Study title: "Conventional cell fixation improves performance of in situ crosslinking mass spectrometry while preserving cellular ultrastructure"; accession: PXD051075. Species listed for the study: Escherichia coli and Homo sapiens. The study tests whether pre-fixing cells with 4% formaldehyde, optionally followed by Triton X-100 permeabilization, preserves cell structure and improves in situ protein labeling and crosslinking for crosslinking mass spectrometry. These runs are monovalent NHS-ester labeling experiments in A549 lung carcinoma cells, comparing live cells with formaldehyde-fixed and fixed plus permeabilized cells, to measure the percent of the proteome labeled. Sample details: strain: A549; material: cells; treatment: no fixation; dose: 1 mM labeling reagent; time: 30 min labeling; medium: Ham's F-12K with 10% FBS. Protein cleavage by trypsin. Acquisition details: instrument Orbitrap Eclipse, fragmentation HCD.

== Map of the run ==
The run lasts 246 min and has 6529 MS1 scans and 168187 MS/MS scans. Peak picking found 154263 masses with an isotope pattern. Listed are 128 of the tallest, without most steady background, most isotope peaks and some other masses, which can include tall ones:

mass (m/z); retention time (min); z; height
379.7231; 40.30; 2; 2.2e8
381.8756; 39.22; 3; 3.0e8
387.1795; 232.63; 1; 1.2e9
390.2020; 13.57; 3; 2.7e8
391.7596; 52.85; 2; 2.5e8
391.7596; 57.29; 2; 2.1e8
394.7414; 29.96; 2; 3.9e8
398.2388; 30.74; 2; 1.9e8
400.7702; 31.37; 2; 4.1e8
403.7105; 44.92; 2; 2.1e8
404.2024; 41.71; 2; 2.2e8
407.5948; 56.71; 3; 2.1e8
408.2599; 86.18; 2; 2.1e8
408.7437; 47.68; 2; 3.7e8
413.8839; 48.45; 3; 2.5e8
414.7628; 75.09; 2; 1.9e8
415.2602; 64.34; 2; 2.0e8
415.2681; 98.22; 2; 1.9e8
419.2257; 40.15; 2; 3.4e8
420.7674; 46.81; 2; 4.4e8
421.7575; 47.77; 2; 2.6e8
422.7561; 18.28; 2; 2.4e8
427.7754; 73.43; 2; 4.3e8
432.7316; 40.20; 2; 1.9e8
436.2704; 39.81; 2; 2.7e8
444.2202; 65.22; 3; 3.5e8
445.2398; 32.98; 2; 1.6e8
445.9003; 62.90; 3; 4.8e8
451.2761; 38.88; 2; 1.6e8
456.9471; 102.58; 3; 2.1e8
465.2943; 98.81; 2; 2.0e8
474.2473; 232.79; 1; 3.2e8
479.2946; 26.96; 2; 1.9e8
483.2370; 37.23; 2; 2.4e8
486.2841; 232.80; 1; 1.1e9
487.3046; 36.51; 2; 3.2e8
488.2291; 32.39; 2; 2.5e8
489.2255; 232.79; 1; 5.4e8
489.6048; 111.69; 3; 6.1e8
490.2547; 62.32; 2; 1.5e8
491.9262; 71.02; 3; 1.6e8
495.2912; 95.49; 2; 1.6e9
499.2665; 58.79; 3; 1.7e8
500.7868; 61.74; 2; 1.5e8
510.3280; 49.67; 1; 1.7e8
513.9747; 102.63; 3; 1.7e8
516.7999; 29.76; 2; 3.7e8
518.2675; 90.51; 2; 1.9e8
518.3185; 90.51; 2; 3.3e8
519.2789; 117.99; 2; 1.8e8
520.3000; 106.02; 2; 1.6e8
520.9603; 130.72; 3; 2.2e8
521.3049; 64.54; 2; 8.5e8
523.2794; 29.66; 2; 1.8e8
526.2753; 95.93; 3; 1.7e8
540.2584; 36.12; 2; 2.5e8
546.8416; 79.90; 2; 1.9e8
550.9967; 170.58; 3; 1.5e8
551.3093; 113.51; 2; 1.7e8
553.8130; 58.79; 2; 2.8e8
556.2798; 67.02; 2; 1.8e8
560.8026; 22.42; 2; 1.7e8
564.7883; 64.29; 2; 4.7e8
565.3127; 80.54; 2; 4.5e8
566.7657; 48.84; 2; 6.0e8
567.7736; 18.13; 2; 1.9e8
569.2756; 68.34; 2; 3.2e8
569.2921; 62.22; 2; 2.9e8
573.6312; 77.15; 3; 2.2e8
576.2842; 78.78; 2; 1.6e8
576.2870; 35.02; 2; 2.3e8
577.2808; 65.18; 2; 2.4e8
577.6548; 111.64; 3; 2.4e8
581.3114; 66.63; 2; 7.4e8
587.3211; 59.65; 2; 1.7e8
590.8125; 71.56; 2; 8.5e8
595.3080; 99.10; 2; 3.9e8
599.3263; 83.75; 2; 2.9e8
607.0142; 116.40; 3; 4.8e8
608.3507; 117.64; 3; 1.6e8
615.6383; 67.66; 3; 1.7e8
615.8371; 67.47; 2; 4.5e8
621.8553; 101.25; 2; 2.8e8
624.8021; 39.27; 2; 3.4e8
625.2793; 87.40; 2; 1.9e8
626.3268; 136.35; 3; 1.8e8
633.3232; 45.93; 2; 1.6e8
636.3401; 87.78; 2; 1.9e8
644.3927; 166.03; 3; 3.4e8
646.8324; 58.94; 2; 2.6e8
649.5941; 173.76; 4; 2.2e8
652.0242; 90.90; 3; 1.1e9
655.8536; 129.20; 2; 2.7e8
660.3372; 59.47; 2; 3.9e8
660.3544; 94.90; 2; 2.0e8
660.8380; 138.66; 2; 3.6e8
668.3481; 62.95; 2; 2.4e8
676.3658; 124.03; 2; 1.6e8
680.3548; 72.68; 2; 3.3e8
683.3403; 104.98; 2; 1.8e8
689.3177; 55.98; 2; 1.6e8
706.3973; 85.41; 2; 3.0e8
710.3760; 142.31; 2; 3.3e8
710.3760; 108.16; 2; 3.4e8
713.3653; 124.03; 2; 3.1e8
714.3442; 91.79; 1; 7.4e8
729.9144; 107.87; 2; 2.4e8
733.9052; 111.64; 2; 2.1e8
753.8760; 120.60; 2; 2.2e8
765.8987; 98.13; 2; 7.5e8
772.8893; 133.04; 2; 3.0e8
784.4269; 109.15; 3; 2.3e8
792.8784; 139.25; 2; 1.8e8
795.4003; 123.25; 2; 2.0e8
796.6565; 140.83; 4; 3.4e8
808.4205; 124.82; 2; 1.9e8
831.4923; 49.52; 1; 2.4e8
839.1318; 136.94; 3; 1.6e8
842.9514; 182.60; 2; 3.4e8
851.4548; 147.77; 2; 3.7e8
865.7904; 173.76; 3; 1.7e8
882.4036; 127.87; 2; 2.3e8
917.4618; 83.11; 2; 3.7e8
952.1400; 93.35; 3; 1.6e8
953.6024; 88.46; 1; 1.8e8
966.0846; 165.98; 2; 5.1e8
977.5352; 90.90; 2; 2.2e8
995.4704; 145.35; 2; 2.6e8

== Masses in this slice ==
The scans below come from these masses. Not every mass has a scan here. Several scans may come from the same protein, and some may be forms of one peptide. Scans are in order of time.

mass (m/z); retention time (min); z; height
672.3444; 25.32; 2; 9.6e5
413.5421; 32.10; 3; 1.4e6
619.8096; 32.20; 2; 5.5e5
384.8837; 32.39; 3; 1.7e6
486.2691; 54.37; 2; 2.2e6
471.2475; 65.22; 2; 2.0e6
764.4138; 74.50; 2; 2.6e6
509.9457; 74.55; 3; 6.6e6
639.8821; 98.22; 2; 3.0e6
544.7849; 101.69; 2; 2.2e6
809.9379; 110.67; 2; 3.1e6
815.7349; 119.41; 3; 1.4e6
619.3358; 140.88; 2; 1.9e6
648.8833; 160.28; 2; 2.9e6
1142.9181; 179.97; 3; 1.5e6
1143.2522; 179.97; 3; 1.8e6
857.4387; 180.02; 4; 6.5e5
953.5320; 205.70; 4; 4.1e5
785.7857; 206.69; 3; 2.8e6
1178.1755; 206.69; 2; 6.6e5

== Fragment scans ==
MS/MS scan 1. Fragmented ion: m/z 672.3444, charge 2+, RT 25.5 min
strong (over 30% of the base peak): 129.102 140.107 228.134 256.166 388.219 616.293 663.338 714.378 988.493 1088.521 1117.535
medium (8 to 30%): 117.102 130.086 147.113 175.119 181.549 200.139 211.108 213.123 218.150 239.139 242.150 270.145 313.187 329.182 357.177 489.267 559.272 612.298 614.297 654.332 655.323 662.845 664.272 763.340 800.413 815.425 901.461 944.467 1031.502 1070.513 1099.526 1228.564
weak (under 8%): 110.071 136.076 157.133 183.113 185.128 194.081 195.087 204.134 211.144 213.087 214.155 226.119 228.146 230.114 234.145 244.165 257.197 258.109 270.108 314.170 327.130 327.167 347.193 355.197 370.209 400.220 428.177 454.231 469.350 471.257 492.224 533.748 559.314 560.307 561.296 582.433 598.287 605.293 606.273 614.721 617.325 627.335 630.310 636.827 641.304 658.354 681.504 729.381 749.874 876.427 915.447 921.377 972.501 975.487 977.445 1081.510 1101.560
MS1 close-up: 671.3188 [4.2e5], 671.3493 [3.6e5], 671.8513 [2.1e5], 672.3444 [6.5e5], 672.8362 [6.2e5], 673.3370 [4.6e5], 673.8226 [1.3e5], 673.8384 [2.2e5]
Assignments: {"y1-H2O": 129.102, "y1-NH3": 130.086, "y1": 147.113, "internal-PGA": 226.119, "internal-GAT": 230.114, "y2": 234.145, "b2-NH3": 239.139, "b2": 256.166, "internal-ATP": 270.145, "b3": 313.187, "internal-TPGA": 327.167, "internal-K[Propionyl]GS": 329.182, "y4-H2O": 370.209, "y4": 388.219, "b4": 400.220, "y5-H2O": 471.257, "y5": 489.267, "y6": 560.307, "b6-H2O": 612.298, "y7": 617.325, "b6": 630.310, "y13++": 636.827, "prec-H2O++": 663.338, "y8": 714.378, "y9": 815.425, "y10": 944.467, "y11": 1031.502, "y12-H2O": 1070.513, "y12": 1088.521}
Candidate sequences:
1. AK[Propionyl]GSETPGATPGSK: 90%
Protein: Splicing factor 3B subunit 1 (SF3B1, O75533)

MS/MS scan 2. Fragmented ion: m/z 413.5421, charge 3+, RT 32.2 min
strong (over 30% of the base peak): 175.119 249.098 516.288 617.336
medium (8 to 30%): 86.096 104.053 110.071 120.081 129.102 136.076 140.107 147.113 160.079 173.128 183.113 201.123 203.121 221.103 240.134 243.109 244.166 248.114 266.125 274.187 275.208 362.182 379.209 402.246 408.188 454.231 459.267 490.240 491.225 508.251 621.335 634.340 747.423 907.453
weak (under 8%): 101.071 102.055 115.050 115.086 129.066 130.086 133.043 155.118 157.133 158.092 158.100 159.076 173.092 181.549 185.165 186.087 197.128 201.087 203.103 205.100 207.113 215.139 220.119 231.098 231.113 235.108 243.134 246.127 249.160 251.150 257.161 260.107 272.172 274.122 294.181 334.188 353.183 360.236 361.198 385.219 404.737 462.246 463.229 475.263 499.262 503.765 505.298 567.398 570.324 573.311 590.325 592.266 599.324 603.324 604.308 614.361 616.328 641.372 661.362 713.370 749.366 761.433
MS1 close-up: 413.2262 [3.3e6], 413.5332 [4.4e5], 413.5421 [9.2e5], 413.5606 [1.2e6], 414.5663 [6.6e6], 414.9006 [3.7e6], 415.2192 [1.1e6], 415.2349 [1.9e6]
Assignments: {"Imm-L/I": 86.096, "Imm-E": 102.055, "Imm-M": 104.053, "y1-H2O": 129.102, "y1-NH3": 130.086, "Imm-C(cam)": 133.043, "y1": 147.113, "a2": 205.100, "y2": 275.208, "y7++": 454.231, "y8++": 503.765, "y4": 505.298, "y5-H2O": 616.328, "y5": 634.340, "y6": 747.423, "y7": 907.453}
Candidate sequences:
1. MTVC[Carbamidomethyl]LETEKK: 90%
Protein: Biliverdin reductase A (BLVRA, P53004)
Apparently also in the isolation window: QHLEITGGQVR (3+, m/z 413.23): y1 175.119, b2 266.125, y2 274.187, b3 379.209, y3 402.246, y4 459.267, b4 508.251, y5 516.288, y6 617.336, b5 621.335

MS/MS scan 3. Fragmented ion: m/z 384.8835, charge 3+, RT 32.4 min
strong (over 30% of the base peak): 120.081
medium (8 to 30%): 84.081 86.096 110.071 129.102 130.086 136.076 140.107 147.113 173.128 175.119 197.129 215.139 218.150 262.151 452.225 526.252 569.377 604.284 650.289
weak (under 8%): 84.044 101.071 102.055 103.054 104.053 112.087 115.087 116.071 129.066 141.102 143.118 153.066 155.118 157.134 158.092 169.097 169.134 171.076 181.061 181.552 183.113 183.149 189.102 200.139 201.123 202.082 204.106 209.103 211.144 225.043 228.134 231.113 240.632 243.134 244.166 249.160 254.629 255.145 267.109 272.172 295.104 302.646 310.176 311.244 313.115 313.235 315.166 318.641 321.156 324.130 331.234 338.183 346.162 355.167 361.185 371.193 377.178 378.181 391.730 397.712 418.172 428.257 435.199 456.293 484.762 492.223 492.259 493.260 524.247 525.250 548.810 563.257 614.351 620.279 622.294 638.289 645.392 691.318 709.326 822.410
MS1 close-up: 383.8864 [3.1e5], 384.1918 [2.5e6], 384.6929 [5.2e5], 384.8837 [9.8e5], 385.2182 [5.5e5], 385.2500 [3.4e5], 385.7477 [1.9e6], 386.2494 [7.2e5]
Assignments: {"Imm-K-NH3": 84.081, "Imm-L/I": 86.096, "Imm-H": 110.071, "y1-H2O": 129.102, "y1-NH3": 130.086, "y1": 147.113, "a1": 157.134, "y2-H2O": 200.139, "y2-NH3": 201.123, "y2": 218.150, "b4++": 254.629, "y3": 331.234, "b6-H2O++": 346.162, "b6++": 355.167, "b3": 371.193, "y7++": 391.730, "y9++": 484.762, "y6": 645.392, "b6-H2O": 691.318, "b6": 709.326, "b7": 822.410}
Candidate sequences:
1. K[Propionyl]DAHSNLLAK: 70%
Protein: Protein NipSnap homolog 2 (NIPSNAP2, O75323), if the peptide is right

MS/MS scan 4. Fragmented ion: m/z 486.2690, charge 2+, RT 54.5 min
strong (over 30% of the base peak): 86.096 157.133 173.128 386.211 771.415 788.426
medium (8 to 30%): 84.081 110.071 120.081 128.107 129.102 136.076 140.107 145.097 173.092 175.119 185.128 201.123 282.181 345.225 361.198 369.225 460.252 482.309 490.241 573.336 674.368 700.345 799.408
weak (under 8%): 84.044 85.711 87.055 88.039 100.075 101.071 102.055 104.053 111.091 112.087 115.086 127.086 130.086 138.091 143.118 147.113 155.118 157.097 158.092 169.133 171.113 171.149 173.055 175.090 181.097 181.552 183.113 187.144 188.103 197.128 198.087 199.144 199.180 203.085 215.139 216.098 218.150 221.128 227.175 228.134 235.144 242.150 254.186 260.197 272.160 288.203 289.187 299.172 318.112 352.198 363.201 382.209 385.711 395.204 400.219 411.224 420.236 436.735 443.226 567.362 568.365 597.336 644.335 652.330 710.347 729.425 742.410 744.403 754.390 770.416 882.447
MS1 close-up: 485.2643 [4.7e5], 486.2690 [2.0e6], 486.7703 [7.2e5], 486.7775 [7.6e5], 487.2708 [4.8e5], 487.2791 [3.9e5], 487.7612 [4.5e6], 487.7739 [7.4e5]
Assignments: {"Imm-E-H2O": 84.044, "Imm-E": 102.055, "Imm-R-NH3": 112.087, "y1-NH3": 158.092, "a2": 173.128, "y1": 175.119, "b2-H2O": 183.113, "b2": 201.123, "y2": 361.198, "y5++": 386.211, "internal-PK[Propionyl]E": 411.224, "y6++": 436.735, "y3": 490.241, "y4": 674.368, "y5-NH3": 754.390, "y5": 771.415}
Candidate sequences:
1. VTPK[Propionyl]EWR: 90%
Protein: Cytochrome c oxidase subunit 7B, mitochondrial (COX7B, P24311)

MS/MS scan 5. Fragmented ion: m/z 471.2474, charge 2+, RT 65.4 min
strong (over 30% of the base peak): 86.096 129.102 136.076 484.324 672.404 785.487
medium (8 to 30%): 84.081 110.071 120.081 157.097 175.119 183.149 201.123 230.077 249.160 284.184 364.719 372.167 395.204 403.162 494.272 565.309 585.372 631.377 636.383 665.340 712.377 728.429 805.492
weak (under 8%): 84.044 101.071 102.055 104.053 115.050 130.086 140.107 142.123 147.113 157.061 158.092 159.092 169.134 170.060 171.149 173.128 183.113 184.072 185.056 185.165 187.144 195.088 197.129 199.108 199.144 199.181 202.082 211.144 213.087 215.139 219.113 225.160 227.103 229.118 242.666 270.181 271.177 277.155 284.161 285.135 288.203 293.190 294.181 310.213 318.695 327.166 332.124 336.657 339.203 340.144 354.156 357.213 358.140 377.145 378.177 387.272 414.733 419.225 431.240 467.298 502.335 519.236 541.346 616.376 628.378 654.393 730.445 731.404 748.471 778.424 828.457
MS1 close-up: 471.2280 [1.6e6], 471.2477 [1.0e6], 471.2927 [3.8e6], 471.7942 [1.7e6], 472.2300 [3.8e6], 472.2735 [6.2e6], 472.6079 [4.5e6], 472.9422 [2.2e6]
Assignments: {"Imm-K-NH3": 84.081, "Imm-L/I": 86.096, "Imm-H": 110.071, "Imm-F": 120.081, "y1-H2O": 129.102, "y1-NH3": 130.086, "Imm-Y": 136.076, "y1": 147.113, "a2": 249.160, "b2": 277.155, "y2": 294.181, "internal-SFH-H2O": 354.156, "internal-SFH": 372.167, "y3": 431.240, "internal-SFHF": 519.236, "y5": 665.340, "y6": 778.424}
Candidate sequences:
1. YLSFHFK: 95%
Protein: Biliverdin reductase A (BLVRA, P53004)
Apparently also in the isolation window: GVISTPVIR (2+, m/z 471.29): b2 157.097, y1 175.119, b3 270.181, y2 288.203, b4 357.213, y3 387.272, y4 484.324, y5 585.372, y6 672.404, y7 785.487

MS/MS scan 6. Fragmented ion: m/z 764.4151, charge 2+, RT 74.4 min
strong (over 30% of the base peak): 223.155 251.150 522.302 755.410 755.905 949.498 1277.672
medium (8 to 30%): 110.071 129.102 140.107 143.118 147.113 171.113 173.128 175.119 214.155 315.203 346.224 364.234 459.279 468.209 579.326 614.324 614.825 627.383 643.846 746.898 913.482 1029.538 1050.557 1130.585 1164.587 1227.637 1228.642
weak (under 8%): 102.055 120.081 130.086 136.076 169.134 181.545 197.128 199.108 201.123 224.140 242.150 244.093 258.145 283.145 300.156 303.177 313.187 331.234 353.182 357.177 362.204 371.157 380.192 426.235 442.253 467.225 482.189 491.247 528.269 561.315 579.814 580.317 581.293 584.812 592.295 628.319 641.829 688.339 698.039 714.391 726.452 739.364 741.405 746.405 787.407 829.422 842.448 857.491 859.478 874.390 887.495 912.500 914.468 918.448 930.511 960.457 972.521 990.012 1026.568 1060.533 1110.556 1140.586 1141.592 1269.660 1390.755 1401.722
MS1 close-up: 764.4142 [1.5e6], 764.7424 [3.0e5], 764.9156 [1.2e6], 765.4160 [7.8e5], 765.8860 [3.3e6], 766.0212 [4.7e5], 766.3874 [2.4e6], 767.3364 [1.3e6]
Assignments: {"Imm-E": 102.055, "Imm-H": 110.071, "Imm-F": 120.081, "y1-H2O": 129.102, "y1-NH3": 130.086, "y1": 147.113, "internal-LS-CO": 173.128, "internal-LS": 201.123, "a2": 223.155, "b2": 251.150, "y2-NH3": 258.145, "b3-H2O": 346.224, "y3": 362.204, "b3": 364.234, "internal-LSQP": 426.235, "y4": 491.247, "b5-H2O": 561.315, "b5": 579.326, "y5": 592.295, "y6": 739.364, "prec-H2O++": 755.410, "prec-NH3++": 755.905, "y8": 949.498, "y9-NH3": 1060.533, "y10": 1164.587, "y11": 1277.672, "y12": 1390.755}
Candidate sequences:
1. HLLSQPLFTESQK: 99%
Protein: ATP-dependent RNA helicase DDX24 (DDX24, Q9GZR7)

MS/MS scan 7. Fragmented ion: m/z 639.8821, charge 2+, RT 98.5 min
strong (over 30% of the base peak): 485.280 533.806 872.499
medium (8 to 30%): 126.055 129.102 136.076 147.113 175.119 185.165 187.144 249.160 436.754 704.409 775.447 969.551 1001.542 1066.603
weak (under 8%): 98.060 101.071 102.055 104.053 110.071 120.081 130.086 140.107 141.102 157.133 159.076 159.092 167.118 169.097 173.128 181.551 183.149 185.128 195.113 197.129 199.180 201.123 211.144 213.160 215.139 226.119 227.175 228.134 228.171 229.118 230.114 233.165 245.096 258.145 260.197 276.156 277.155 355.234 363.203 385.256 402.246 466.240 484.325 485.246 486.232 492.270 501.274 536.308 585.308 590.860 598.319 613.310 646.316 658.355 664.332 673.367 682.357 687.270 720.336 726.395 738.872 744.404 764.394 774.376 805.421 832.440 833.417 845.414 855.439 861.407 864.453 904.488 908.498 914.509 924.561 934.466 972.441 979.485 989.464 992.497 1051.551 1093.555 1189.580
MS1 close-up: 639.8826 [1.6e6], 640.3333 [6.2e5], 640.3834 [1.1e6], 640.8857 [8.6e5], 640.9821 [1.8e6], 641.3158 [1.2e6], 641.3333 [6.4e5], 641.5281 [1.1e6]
Assignments: {"Imm-Y": 136.076, "internal-PA-CO": 141.102, "internal-PP-CO": 167.118, "internal-PA": 169.097, "y1": 175.119, "internal-LP-CO": 183.149, "a2": 185.165, "internal-PP": 195.113, "internal-VP": 197.129, "internal-LP": 211.144, "b2": 213.160, "internal-PAG": 226.119, "internal-PPPA": 363.203, "y3": 385.256, "y8++": 436.754, "y4": 484.325, "y9++": 485.280, "internal-PPAGY": 486.232, "y10++": 533.806, "internal-PPAGYV": 585.308, "y6": 704.409, "y7": 775.447, "y8": 872.499, "y9": 969.551, "y10": 1066.603}
Candidate sequences:
1. VLPPPAGYVPIR: 99%
Protein: Splicing factor 3B subunit 1 (SF3B1, O75533)

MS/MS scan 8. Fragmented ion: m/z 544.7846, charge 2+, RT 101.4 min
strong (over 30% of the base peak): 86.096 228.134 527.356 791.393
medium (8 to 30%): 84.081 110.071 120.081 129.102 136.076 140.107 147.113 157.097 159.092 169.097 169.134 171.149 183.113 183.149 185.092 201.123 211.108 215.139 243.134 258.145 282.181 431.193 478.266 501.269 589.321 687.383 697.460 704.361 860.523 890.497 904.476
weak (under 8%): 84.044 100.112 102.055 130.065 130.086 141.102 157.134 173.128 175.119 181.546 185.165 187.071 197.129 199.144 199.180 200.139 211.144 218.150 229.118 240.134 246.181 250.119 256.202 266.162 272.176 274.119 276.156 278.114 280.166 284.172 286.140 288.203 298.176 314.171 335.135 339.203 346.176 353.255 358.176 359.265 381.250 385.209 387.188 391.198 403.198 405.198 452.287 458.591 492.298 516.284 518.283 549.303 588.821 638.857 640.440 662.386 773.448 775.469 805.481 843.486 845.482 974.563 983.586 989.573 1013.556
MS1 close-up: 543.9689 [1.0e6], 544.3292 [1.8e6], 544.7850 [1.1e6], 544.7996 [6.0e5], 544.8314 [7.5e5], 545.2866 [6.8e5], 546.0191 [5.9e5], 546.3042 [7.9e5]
Assignments: {"Imm-E-H2O": 84.044, "Imm-K-NH3": 84.081, "Imm-L/I": 86.096, "Imm-E": 102.055, "y1-H2O": 129.102, "y1-NH3": 130.086, "y1": 147.113, "a2": 157.097, "Imm-W": 159.092, "b2": 185.092, "y2-H2O": 258.145, "y2": 276.156, "b3-H2O": 280.166, "b3": 298.176, "b4": 385.209, "y3-H2O": 387.188, "y3": 405.198, "y8++": 501.269, "y4": 518.283, "y5": 704.361, "y6": 791.393, "y7": 904.476}
Candidate sequences:
1. SPLSWIEEK: 99%
Protein: Biliverdin reductase A (BLVRA, P53004)
Apparently also in the isolation window: LNYGIPAIVK (2+, m/z 544.33): b2 228.134, y2 246.181, y3 359.265, b3 391.198, y5 527.356, y6 640.440, y7 697.460, y8 860.523, y9 974.563

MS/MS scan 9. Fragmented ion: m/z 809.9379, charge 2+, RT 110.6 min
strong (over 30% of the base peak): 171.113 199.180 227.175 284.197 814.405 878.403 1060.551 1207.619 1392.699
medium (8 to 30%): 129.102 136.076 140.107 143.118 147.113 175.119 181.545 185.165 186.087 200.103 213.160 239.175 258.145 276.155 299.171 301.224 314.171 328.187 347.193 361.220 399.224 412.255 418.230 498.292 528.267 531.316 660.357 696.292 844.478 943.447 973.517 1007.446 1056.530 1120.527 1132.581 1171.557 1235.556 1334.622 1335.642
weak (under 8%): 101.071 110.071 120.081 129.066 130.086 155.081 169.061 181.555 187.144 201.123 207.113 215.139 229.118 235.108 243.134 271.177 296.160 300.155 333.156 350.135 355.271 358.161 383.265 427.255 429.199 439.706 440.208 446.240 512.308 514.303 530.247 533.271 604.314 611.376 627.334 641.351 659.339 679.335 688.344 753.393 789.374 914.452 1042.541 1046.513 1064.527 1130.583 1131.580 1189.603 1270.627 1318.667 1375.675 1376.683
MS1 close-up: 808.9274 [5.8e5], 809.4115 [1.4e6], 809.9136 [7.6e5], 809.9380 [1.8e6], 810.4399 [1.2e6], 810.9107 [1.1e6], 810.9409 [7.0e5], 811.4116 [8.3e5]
Assignments: {"Imm-Q": 101.071, "Imm-F": 120.081, "y1-H2O": 129.102, "y1-NH3": 130.086, "internal-LG-CO": 143.118, "y1": 147.113, "internal-LG": 171.113, "internal-GQ": 186.087, "a2": 199.180, "internal-FS-CO": 207.113, "internal-EL-CO": 215.139, "b2": 227.175, "internal-FS": 235.108, "internal-EL": 243.134, "y2-H2O": 258.145, "y2": 276.155, "b3": 284.197, "internal-EK[Propionyl]-H2O": 296.160, "internal-LGQ": 299.171, "internal-EK[Propionyl]": 314.171, "internal-GQF": 333.156, "y3": 347.193, "b4": 412.255, "y4": 418.230, "internal-K[Propionyl]EL": 427.255, "internal-LGQF": 446.240, "internal-K[Propionyl]ELA": 498.292, "internal-SEK[Propionyl]E": 530.247, "y5": 531.316, "y10++": 604.314, "y11-H2O++": 659.339, "y6": 660.357, "y12-NH3++": 688.344, "y13++": 753.393, "y7": 844.478, "y8": 973.517, "y9-H2O": 1042.541, "y9": 1060.551, "y10-H2O": 1189.603, "y10": 1207.619, "y12-NH3": 1375.675, "y12-NH3 13C": 1376.683, "y12": 1392.699}
Candidate sequences:
1. LLGQFSEK[Propionyl]ELAAEK: 90%
Protein: Biliverdin reductase A (BLVRA, P53004)

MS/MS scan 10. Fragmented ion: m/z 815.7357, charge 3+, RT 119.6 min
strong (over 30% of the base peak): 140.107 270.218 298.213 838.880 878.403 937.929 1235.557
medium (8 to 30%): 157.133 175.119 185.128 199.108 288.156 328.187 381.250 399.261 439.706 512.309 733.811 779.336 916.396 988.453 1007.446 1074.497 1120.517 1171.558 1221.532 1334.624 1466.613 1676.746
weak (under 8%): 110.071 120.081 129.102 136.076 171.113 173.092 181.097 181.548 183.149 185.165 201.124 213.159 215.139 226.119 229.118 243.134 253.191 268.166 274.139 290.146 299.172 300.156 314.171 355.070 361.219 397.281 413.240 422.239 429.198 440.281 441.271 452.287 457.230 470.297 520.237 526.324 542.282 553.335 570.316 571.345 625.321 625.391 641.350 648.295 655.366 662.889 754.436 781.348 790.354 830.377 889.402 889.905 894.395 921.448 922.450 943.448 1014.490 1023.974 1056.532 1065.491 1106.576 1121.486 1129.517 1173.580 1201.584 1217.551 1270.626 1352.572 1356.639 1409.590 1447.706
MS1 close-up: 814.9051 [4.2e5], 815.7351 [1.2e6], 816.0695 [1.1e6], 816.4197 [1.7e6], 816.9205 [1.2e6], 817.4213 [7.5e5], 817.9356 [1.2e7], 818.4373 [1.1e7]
Assignments: {"Imm-H": 110.071, "Imm-F": 120.081, "a1": 157.133, "internal-LG": 171.113, "internal-TA": 173.092, "y1": 175.119, "internal-TP-H2O": 181.097, "internal-TP": 199.108, "internal-LT": 215.139, "internal-PLG": 268.166, "a2": 270.218, "internal-TAT": 274.139, "y2": 290.146, "b2": 298.213, "internal-TPT": 300.156, "b3-H2O": 381.250, "b3": 399.261, "b4-H2O": 452.287, "b4": 470.297, "y4": 520.237, "b5-H2O": 553.335, "b5": 571.345, "y5": 648.295, "y13++": 733.811, "y6": 779.336, "y14-H2O++": 781.348, "y14++": 790.354, "y15++": 838.880, "y16++": 889.402, "y16++ 13C": 889.905, "y7": 916.396, "y17++": 937.929, "y18++": 988.453, "y19++": 1023.974, "y20-H2O++": 1065.491, "y20++": 1074.497, "y10": 1221.532, "y11": 1352.572, "y12": 1409.590, "y13": 1466.613, "y15": 1676.746}
Candidate sequences:
1. K[Propionyl]LTATPTPLGGMTGFHMQTEDR: 90%
Protein: Splicing factor 3B subunit 1 (SF3B1, O75533)

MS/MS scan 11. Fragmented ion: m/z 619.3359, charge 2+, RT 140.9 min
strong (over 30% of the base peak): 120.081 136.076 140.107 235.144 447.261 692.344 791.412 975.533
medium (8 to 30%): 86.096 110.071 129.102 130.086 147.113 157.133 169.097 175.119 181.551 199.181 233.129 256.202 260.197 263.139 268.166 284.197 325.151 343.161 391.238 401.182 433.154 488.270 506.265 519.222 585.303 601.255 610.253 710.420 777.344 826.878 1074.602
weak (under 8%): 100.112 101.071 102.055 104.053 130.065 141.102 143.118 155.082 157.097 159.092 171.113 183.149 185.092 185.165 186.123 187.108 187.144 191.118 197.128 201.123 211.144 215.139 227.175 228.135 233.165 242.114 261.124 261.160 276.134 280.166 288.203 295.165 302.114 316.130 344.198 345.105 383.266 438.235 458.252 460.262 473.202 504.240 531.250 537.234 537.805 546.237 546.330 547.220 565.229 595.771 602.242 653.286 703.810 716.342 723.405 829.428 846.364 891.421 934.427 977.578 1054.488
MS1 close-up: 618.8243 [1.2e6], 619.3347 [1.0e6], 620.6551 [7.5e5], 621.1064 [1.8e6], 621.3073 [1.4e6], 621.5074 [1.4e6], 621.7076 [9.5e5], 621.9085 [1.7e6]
Assignments: {"Imm-L/I": 86.096, "Imm-M": 104.053, "y1-H2O": 129.102, "y1-NH3": 130.086, "Imm-Y": 136.076, "y1": 147.113, "Imm-W": 159.092, "a2": 235.144, "internal-VK[Propionyl]-CO": 256.202, "y2": 260.197, "b2": 263.139, "internal-VK[Propionyl]": 284.197, "internal-WD": 302.114, "internal-VK[Propionyl]V": 383.266, "y3": 391.238, "internal-VWD": 401.182, "internal-WDM": 433.154, "b3": 447.261, "y7++": 488.270, "y4": 506.265, "y8++": 537.805, "internal-WDML": 546.237, "b4": 546.330, "internal-K[Propionyl]VWD": 585.303, "y5": 692.344, "y6": 791.412, "b6-H2O": 829.428, "y7": 975.533, "y8": 1074.602}
Candidate sequences:
1. YVK[Propionyl]VWDMLK: 90%
Protein: U3 small nucleolar RNA-associated protein 15 homolog (UTP15, Q8TED0)

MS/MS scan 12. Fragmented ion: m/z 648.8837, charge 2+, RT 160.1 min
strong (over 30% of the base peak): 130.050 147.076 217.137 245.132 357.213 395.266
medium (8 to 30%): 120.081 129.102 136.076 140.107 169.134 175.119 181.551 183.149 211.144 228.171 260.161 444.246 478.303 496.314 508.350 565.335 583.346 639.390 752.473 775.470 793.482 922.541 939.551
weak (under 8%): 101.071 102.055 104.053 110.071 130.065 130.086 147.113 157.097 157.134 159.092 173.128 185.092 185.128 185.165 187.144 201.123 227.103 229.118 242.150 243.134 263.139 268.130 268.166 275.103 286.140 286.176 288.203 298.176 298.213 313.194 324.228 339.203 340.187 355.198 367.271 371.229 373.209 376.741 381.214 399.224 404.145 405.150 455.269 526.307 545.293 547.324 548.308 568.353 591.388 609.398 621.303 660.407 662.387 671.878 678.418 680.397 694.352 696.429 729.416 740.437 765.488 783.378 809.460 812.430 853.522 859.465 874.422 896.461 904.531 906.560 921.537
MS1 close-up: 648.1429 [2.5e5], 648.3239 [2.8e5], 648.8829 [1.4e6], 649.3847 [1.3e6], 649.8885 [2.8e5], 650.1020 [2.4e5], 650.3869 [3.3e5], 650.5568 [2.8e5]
Assignments: {"Imm-Q": 101.071, "Imm-M": 104.053, "y1-NH3": 130.050, "y1": 147.076, "internal-SP-CO": 157.097, "internal-IP-CO": 183.149, "internal-SP": 185.092, "internal-IP": 211.144, "a2": 217.137, "y2-H2O": 242.150, "y2-NH3": 243.134, "b2": 245.132, "y2": 260.161, "internal-TSP-H2O": 268.130, "internal-K[Propionyl]T-H2O": 268.166, "internal-TSP": 286.140, "internal-K[Propionyl]T": 286.176, "internal-SPL": 298.176, "internal-LK[Propionyl]": 298.213, "internal-IPL": 324.228, "y3-H2O": 339.203, "y3-NH3": 340.187, "internal-K[Propionyl]TS-H2O": 355.198, "y3": 357.213, "internal-K[Propionyl]TS": 373.209, "b6++": 376.741, "internal-PLK[Propionyl]": 395.266, "internal-TSPL": 399.224, "y4": 444.246, "b4": 455.269, "internal-PLK[Propionyl]T": 496.314, "internal-IPLK[Propionyl]": 508.350, "y5": 545.293, "b5": 568.353, "internal-PLK[Propionyl]TS": 583.346, "internal-PLK[Propionyl]TSP": 680.397, "y6": 729.416, "b6": 752.473, "b7": 853.522, "y8-H2O": 921.537, "b8-H2O": 922.541, "y8": 939.551}
Candidate sequences:
1. IMIPLK[Propionyl]TSPLQ: 90%
Protein: Protein NipSnap homolog 2 (NIPSNAP2, O75323)

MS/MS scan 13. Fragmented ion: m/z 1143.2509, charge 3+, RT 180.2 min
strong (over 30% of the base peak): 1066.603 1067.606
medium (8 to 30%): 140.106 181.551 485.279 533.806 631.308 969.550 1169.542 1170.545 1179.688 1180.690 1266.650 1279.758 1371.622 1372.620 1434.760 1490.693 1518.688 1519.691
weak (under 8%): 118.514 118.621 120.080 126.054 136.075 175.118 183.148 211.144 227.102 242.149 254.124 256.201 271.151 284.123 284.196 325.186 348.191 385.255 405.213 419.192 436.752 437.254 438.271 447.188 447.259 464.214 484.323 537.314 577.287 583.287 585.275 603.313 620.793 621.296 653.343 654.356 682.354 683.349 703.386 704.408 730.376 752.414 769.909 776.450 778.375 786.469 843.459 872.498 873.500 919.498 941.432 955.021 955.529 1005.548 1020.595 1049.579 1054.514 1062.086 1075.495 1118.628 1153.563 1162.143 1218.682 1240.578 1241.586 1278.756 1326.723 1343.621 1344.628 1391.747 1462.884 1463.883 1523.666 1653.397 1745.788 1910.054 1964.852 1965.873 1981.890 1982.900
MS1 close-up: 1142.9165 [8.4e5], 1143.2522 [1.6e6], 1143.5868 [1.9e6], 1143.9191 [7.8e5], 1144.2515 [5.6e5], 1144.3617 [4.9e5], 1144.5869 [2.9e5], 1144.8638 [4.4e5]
Against scan 7, this peptide measures about 2148.98 Da heavier. Shared peaks include scan 7's y4, y6, y8, y8++, y9, y9++, y10 and y10++.
Assignments: {"Imm-F": 120.080, "Imm-Y": 136.075, "y1": 175.118, "b2-NH3": 254.124, "b2": 271.151, "internal-PEG": 284.123, "y3": 385.255, "y8++": 436.752, "internal-PEGY": 447.188, "y4": 484.323, "y9++": 485.279, "y10++": 533.806, "internal-PPPAGY": 583.287, "b10++": 585.275, "b11++": 620.793, "b11++ 13C": 621.296, "b6": 683.349, "y6": 704.408, "y8": 872.498, "b8": 941.432, "y17++": 955.529, "y9": 969.550, "y10-NH3": 1049.579, "b9": 1054.514, "y10": 1066.603, "y10 13C": 1067.606, "b18++": 1075.495, "b10": 1169.542, "b10 13C": 1170.545, "y11": 1179.688, "y11 13C": 1180.690, "b11": 1240.578, "b11 13C": 1241.586, "y12": 1278.756, "y12 13C": 1279.758, "a12": 1343.621, "a12 13C": 1344.628, "b12": 1371.622, "b12 13C": 1372.620, "y13": 1463.883, "a13": 1490.693, "b13": 1518.688, "b13 13C": 1519.691, "y17": 1910.054, "b17": 1964.852}
Candidate sequences:
1. NRPLSDEELDAMFPEGYK[Carbamidomethyl]VLPPPAGYVPIR: 90%
Protein: Splicing factor 3B subunit 1 (SF3B1, O75533)

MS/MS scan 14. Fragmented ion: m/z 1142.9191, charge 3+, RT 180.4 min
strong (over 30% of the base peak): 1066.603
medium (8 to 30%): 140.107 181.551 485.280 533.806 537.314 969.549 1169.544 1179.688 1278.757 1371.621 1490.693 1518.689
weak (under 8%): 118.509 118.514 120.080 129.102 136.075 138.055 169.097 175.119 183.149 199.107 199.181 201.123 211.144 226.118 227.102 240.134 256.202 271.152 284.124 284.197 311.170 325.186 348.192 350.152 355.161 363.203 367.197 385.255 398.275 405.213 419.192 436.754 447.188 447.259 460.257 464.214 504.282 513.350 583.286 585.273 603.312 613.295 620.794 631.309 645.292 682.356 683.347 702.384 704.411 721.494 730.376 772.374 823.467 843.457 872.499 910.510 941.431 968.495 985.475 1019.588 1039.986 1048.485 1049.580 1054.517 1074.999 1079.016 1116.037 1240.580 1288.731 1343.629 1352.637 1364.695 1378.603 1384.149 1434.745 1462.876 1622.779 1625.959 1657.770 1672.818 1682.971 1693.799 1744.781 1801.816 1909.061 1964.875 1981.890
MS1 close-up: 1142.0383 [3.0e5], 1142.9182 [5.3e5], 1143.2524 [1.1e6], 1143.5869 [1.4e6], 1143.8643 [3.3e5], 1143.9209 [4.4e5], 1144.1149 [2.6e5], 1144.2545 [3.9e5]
Relative to scan 13, the neutral mass is about 1.00 Da lighter. The peaks in common include that scan's y8, y8++, y9, y9++, y10, y10++, y11 and y12. Shifted by that mass, divided by the ion's charge: that scan's b18++ to 1074.999, y13 to 1462.876, y17 to 1909.061.
Assignments: {"Imm-F": 120.080, "Imm-Y": 136.075, "internal-PA": 169.097, "y1": 175.119, "internal-PL-CO": 183.149, "internal-PE-CO": 199.107, "internal-LS": 201.123, "internal-PL": 211.144, "internal-PAG": 226.118, "internal-PE": 227.102, "internal-K[Propionyl]V-CO": 256.202, "b2": 271.152, "internal-PEG": 284.124, "internal-K[Propionyl]V": 284.197, "internal-YK[Propionyl]": 348.192, "internal-AMF": 350.152, "internal-PPPA": 363.203, "y3": 385.255, "internal-GYK[Propionyl]": 405.213, "y8++": 436.754, "internal-PEGY": 447.188, "internal-YK[Propionyl]V": 447.259, "y9++": 485.280, "internal-GYK[Propionyl]V": 504.282, "y10++": 533.806, "internal-PPPAGY": 583.286, "b10++": 585.273, "b11++": 620.794, "internal-PEGYK[Propionyl]": 631.309, "b6": 683.347, "y6": 704.411, "internal-PEGYK[Propionyl]V": 730.376, "y8": 872.499, "b8": 941.431, "y9": 969.549, "y10-NH3": 1049.580, "b9": 1054.517, "y10": 1066.603, "b18++": 1074.999, "b10": 1169.544, "y11": 1179.688, "b11": 1240.580, "y12": 1278.757, "a12": 1343.629, "b12": 1371.621, "y13": 1462.876, "a13": 1490.693, "b13": 1518.689, "y15": 1682.971, "b15": 1744.781, "b16": 1801.816, "y17": 1909.061, "b17": 1964.875}
Candidate sequences:
1. NRPLSDEELDAMFPEGYK[Propionyl]VLPPPAGYVPIR: 90%
Protein: Splicing factor 3B subunit 1 (SF3B1, O75533)

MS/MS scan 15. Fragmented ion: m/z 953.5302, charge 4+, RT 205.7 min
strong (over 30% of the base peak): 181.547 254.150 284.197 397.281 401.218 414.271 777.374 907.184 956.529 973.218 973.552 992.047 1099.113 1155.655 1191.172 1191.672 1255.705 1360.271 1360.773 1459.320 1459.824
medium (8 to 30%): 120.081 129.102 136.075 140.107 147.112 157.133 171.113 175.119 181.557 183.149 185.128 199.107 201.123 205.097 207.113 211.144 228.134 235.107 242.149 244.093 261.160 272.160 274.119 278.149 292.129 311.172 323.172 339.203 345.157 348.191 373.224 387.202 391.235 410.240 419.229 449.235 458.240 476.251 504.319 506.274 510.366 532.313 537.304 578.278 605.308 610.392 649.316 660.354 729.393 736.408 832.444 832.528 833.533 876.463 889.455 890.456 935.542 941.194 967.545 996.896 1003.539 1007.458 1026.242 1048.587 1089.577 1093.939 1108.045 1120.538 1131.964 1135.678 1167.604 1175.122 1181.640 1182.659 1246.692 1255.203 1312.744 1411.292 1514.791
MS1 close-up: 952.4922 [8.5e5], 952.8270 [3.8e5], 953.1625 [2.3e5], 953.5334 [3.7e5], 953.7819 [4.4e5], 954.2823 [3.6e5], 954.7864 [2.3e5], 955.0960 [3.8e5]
Assignments: {"Imm-F": 120.081, "y1-H2O": 129.102, "y1": 147.112, "a2": 157.133, "internal-LG": 171.113, "internal-PI-CO": 183.149, "b2": 185.128, "internal-PT": 199.107, "internal-LS": 201.123, "internal-GF": 205.097, "internal-SF-CO": 207.113, "internal-PI": 211.144, "internal-SF": 235.107, "internal-IQ": 242.149, "b3-H2O": 254.150, "internal-FL": 261.160, "b3": 272.160, "internal-GFS-H2O": 274.119, "internal-ILG": 284.197, "internal-GFS": 292.129, "internal-PIQ": 339.203, "y4": 348.191, "a4": 391.235, "b4-H2O": 401.218, "internal-PIQA": 410.240, "b4": 419.229, "y5": 449.235, "a5": 504.319, "b5": 532.313, "internal-PTPIQ": 537.304, "y6": 578.278, "y7": 649.316, "b7": 736.408, "y9": 777.374, "b9-H2O": 876.463, "y10": 890.456, "y27+++": 907.184, "y19++": 956.529, "y29+++": 973.218, "y29+++ 13C": 973.552, "y20++": 992.047, "y30+++": 996.896, "y11": 1003.539, "y21++": 1048.587, "y33+++": 1093.939, "y22++": 1099.113, "y23++": 1155.655, "y24-NH3++": 1182.659, "y24++": 1191.172, "y24++ 13C": 1191.672, "y25-NH3++": 1246.692, "y25++": 1255.203, "y25++ 13C": 1255.705, "y27++": 1360.271, "y27++ 13C": 1360.773, "y29++": 1459.320, "y29++ 13C": 1459.824}
Candidate sequences:
1. ALSFLGFSAPTPIQALTLAPAIRDKLDILGAAETGSGK: 99%
Protein: ATP-dependent RNA helicase DDX24 (DDX24, Q9GZR7)

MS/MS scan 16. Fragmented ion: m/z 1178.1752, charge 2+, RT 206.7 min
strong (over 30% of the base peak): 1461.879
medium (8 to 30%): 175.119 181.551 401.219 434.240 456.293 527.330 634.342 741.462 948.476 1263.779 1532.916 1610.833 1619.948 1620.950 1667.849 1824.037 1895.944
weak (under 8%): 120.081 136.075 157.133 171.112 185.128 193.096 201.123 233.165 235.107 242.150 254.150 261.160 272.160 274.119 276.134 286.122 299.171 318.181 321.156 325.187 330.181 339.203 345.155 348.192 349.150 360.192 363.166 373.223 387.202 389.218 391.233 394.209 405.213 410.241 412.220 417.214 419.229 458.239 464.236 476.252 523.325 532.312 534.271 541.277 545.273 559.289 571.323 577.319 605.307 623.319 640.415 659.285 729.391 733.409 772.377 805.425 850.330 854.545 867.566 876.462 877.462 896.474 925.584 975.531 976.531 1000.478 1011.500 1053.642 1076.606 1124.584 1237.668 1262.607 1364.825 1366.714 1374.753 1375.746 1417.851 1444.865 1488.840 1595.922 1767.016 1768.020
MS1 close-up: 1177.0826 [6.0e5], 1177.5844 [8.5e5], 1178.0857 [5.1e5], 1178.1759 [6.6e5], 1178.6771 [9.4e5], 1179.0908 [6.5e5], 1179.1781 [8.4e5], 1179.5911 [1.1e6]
Against scan 15, this peptide measures about 1455.76 Da lighter. Shared peaks include that scan's b2, b3, b4 and b5.
Assignments: {"Imm-F": 120.081, "a2": 157.133, "internal-LG": 171.112, "y1": 175.119, "b2": 185.128, "internal-LS": 201.123, "internal-FL-CO": 233.165, "internal-SF": 235.107, "internal-IQ": 242.150, "b3-H2O": 254.150, "internal-FL": 261.160, "b3": 272.160, "internal-FLG": 318.181, "internal-LSF-H2O": 330.181, "internal-PIQ": 339.203, "internal-LSF": 348.192, "internal-GFSA": 363.166, "a4": 391.233, "b4-H2O": 401.219, "internal-SFLG": 405.213, "internal-PIQA": 410.241, "b4": 419.229, "y4": 456.293, "internal-PIQAL": 523.325, "y5": 527.330, "b5": 532.312, "b6-H2O": 571.323, "y6": 640.415, "y7": 741.462, "b8-H2O": 805.425, "y8": 854.545, "b9-H2O": 876.462, "b9-H2O 13C": 877.462, "y9": 925.584, "y10": 1053.642, "y12": 1263.779, "y13": 1364.825, "y14-NH3": 1444.865, "y14": 1461.879, "y15": 1532.916, "y16": 1619.948, "y16 13C": 1620.950, "y17": 1767.016, "y17 13C": 1768.020, "y18": 1824.037}
Candidate sequences:
1. ALSFLGFSAPTPIQALTLAPAIR: 99%
Protein: ATP-dependent RNA helicase DDX24 (DDX24, Q9GZR7)

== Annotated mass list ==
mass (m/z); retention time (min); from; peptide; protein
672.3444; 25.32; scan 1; AK[Propionyl]GSETPGATPGSK; SF3B1
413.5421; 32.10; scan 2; MTVC[Carbamidomethyl]LETEKK; BLVRA
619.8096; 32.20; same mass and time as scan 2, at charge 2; MTVC[Carbamidomethyl]LETEKK; BLVRA
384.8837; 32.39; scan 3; K[Propionyl]DAHSNLLAK (uncertain); NIPSNAP2, if the peptide is right
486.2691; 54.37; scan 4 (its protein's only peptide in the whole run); VTPK[Propionyl]EWR; COX7B (rests on one peptide)
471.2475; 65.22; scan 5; YLSFHFK; BLVRA
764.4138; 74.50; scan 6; HLLSQPLFTESQK; DDX24
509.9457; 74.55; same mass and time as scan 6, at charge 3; HLLSQPLFTESQK; DDX24
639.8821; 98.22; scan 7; VLPPPAGYVPIR; SF3B1
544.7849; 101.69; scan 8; SPLSWIEEK; BLVRA
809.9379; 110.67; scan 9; LLGQFSEK[Propionyl]ELAAEK; BLVRA
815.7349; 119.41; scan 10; K[Propionyl]LTATPTPLGGMTGFHMQTEDR; SF3B1
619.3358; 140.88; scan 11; YVK[Propionyl]VWDMLK; UTP15
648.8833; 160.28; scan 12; IMIPLK[Propionyl]TSPLQ; NIPSNAP2
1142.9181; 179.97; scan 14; NRPLSDEELDAMFPEGYK[Propionyl]VLPPPAGYVPIR; SF3B1
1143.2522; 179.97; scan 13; NRPLSDEELDAMFPEGYK[Carbamidomethyl]VLPPPAGYVPIR; SF3B1
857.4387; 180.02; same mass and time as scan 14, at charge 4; NRPLSDEELDAMFPEGYK[Propionyl]VLPPPAGYVPIR; SF3B1
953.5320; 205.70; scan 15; ALSFLGFSAPTPIQALTLAPAIRDKLDILGAAETGSGK; DDX24
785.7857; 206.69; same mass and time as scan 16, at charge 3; ALSFLGFSAPTPIQALTLAPAIR; DDX24
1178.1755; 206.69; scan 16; ALSFLGFSAPTPIQALTLAPAIR; DDX24

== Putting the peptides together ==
- Scans 1, 7, 10, 13 and 14: 4 peptides of Splicing factor 3B subunit 1 (SF3B1, O75533). These scans cover residues 239-252, 396-425 and 430-451 of its 1304 residues.
- Scans 2, 5, 8 and 9: 4 peptides of Biliverdin reductase A (BLVRA, P53004). These scans cover residues 201-219, 228-234 and 262-275 of its 296 residues.
- Scans 6, 15 and 16: 3 peptides of ATP-dependent RNA helicase DDX24 (DDX24, Q9GZR7). These scans cover residues 206-243 and 794-806 of its 859 residues.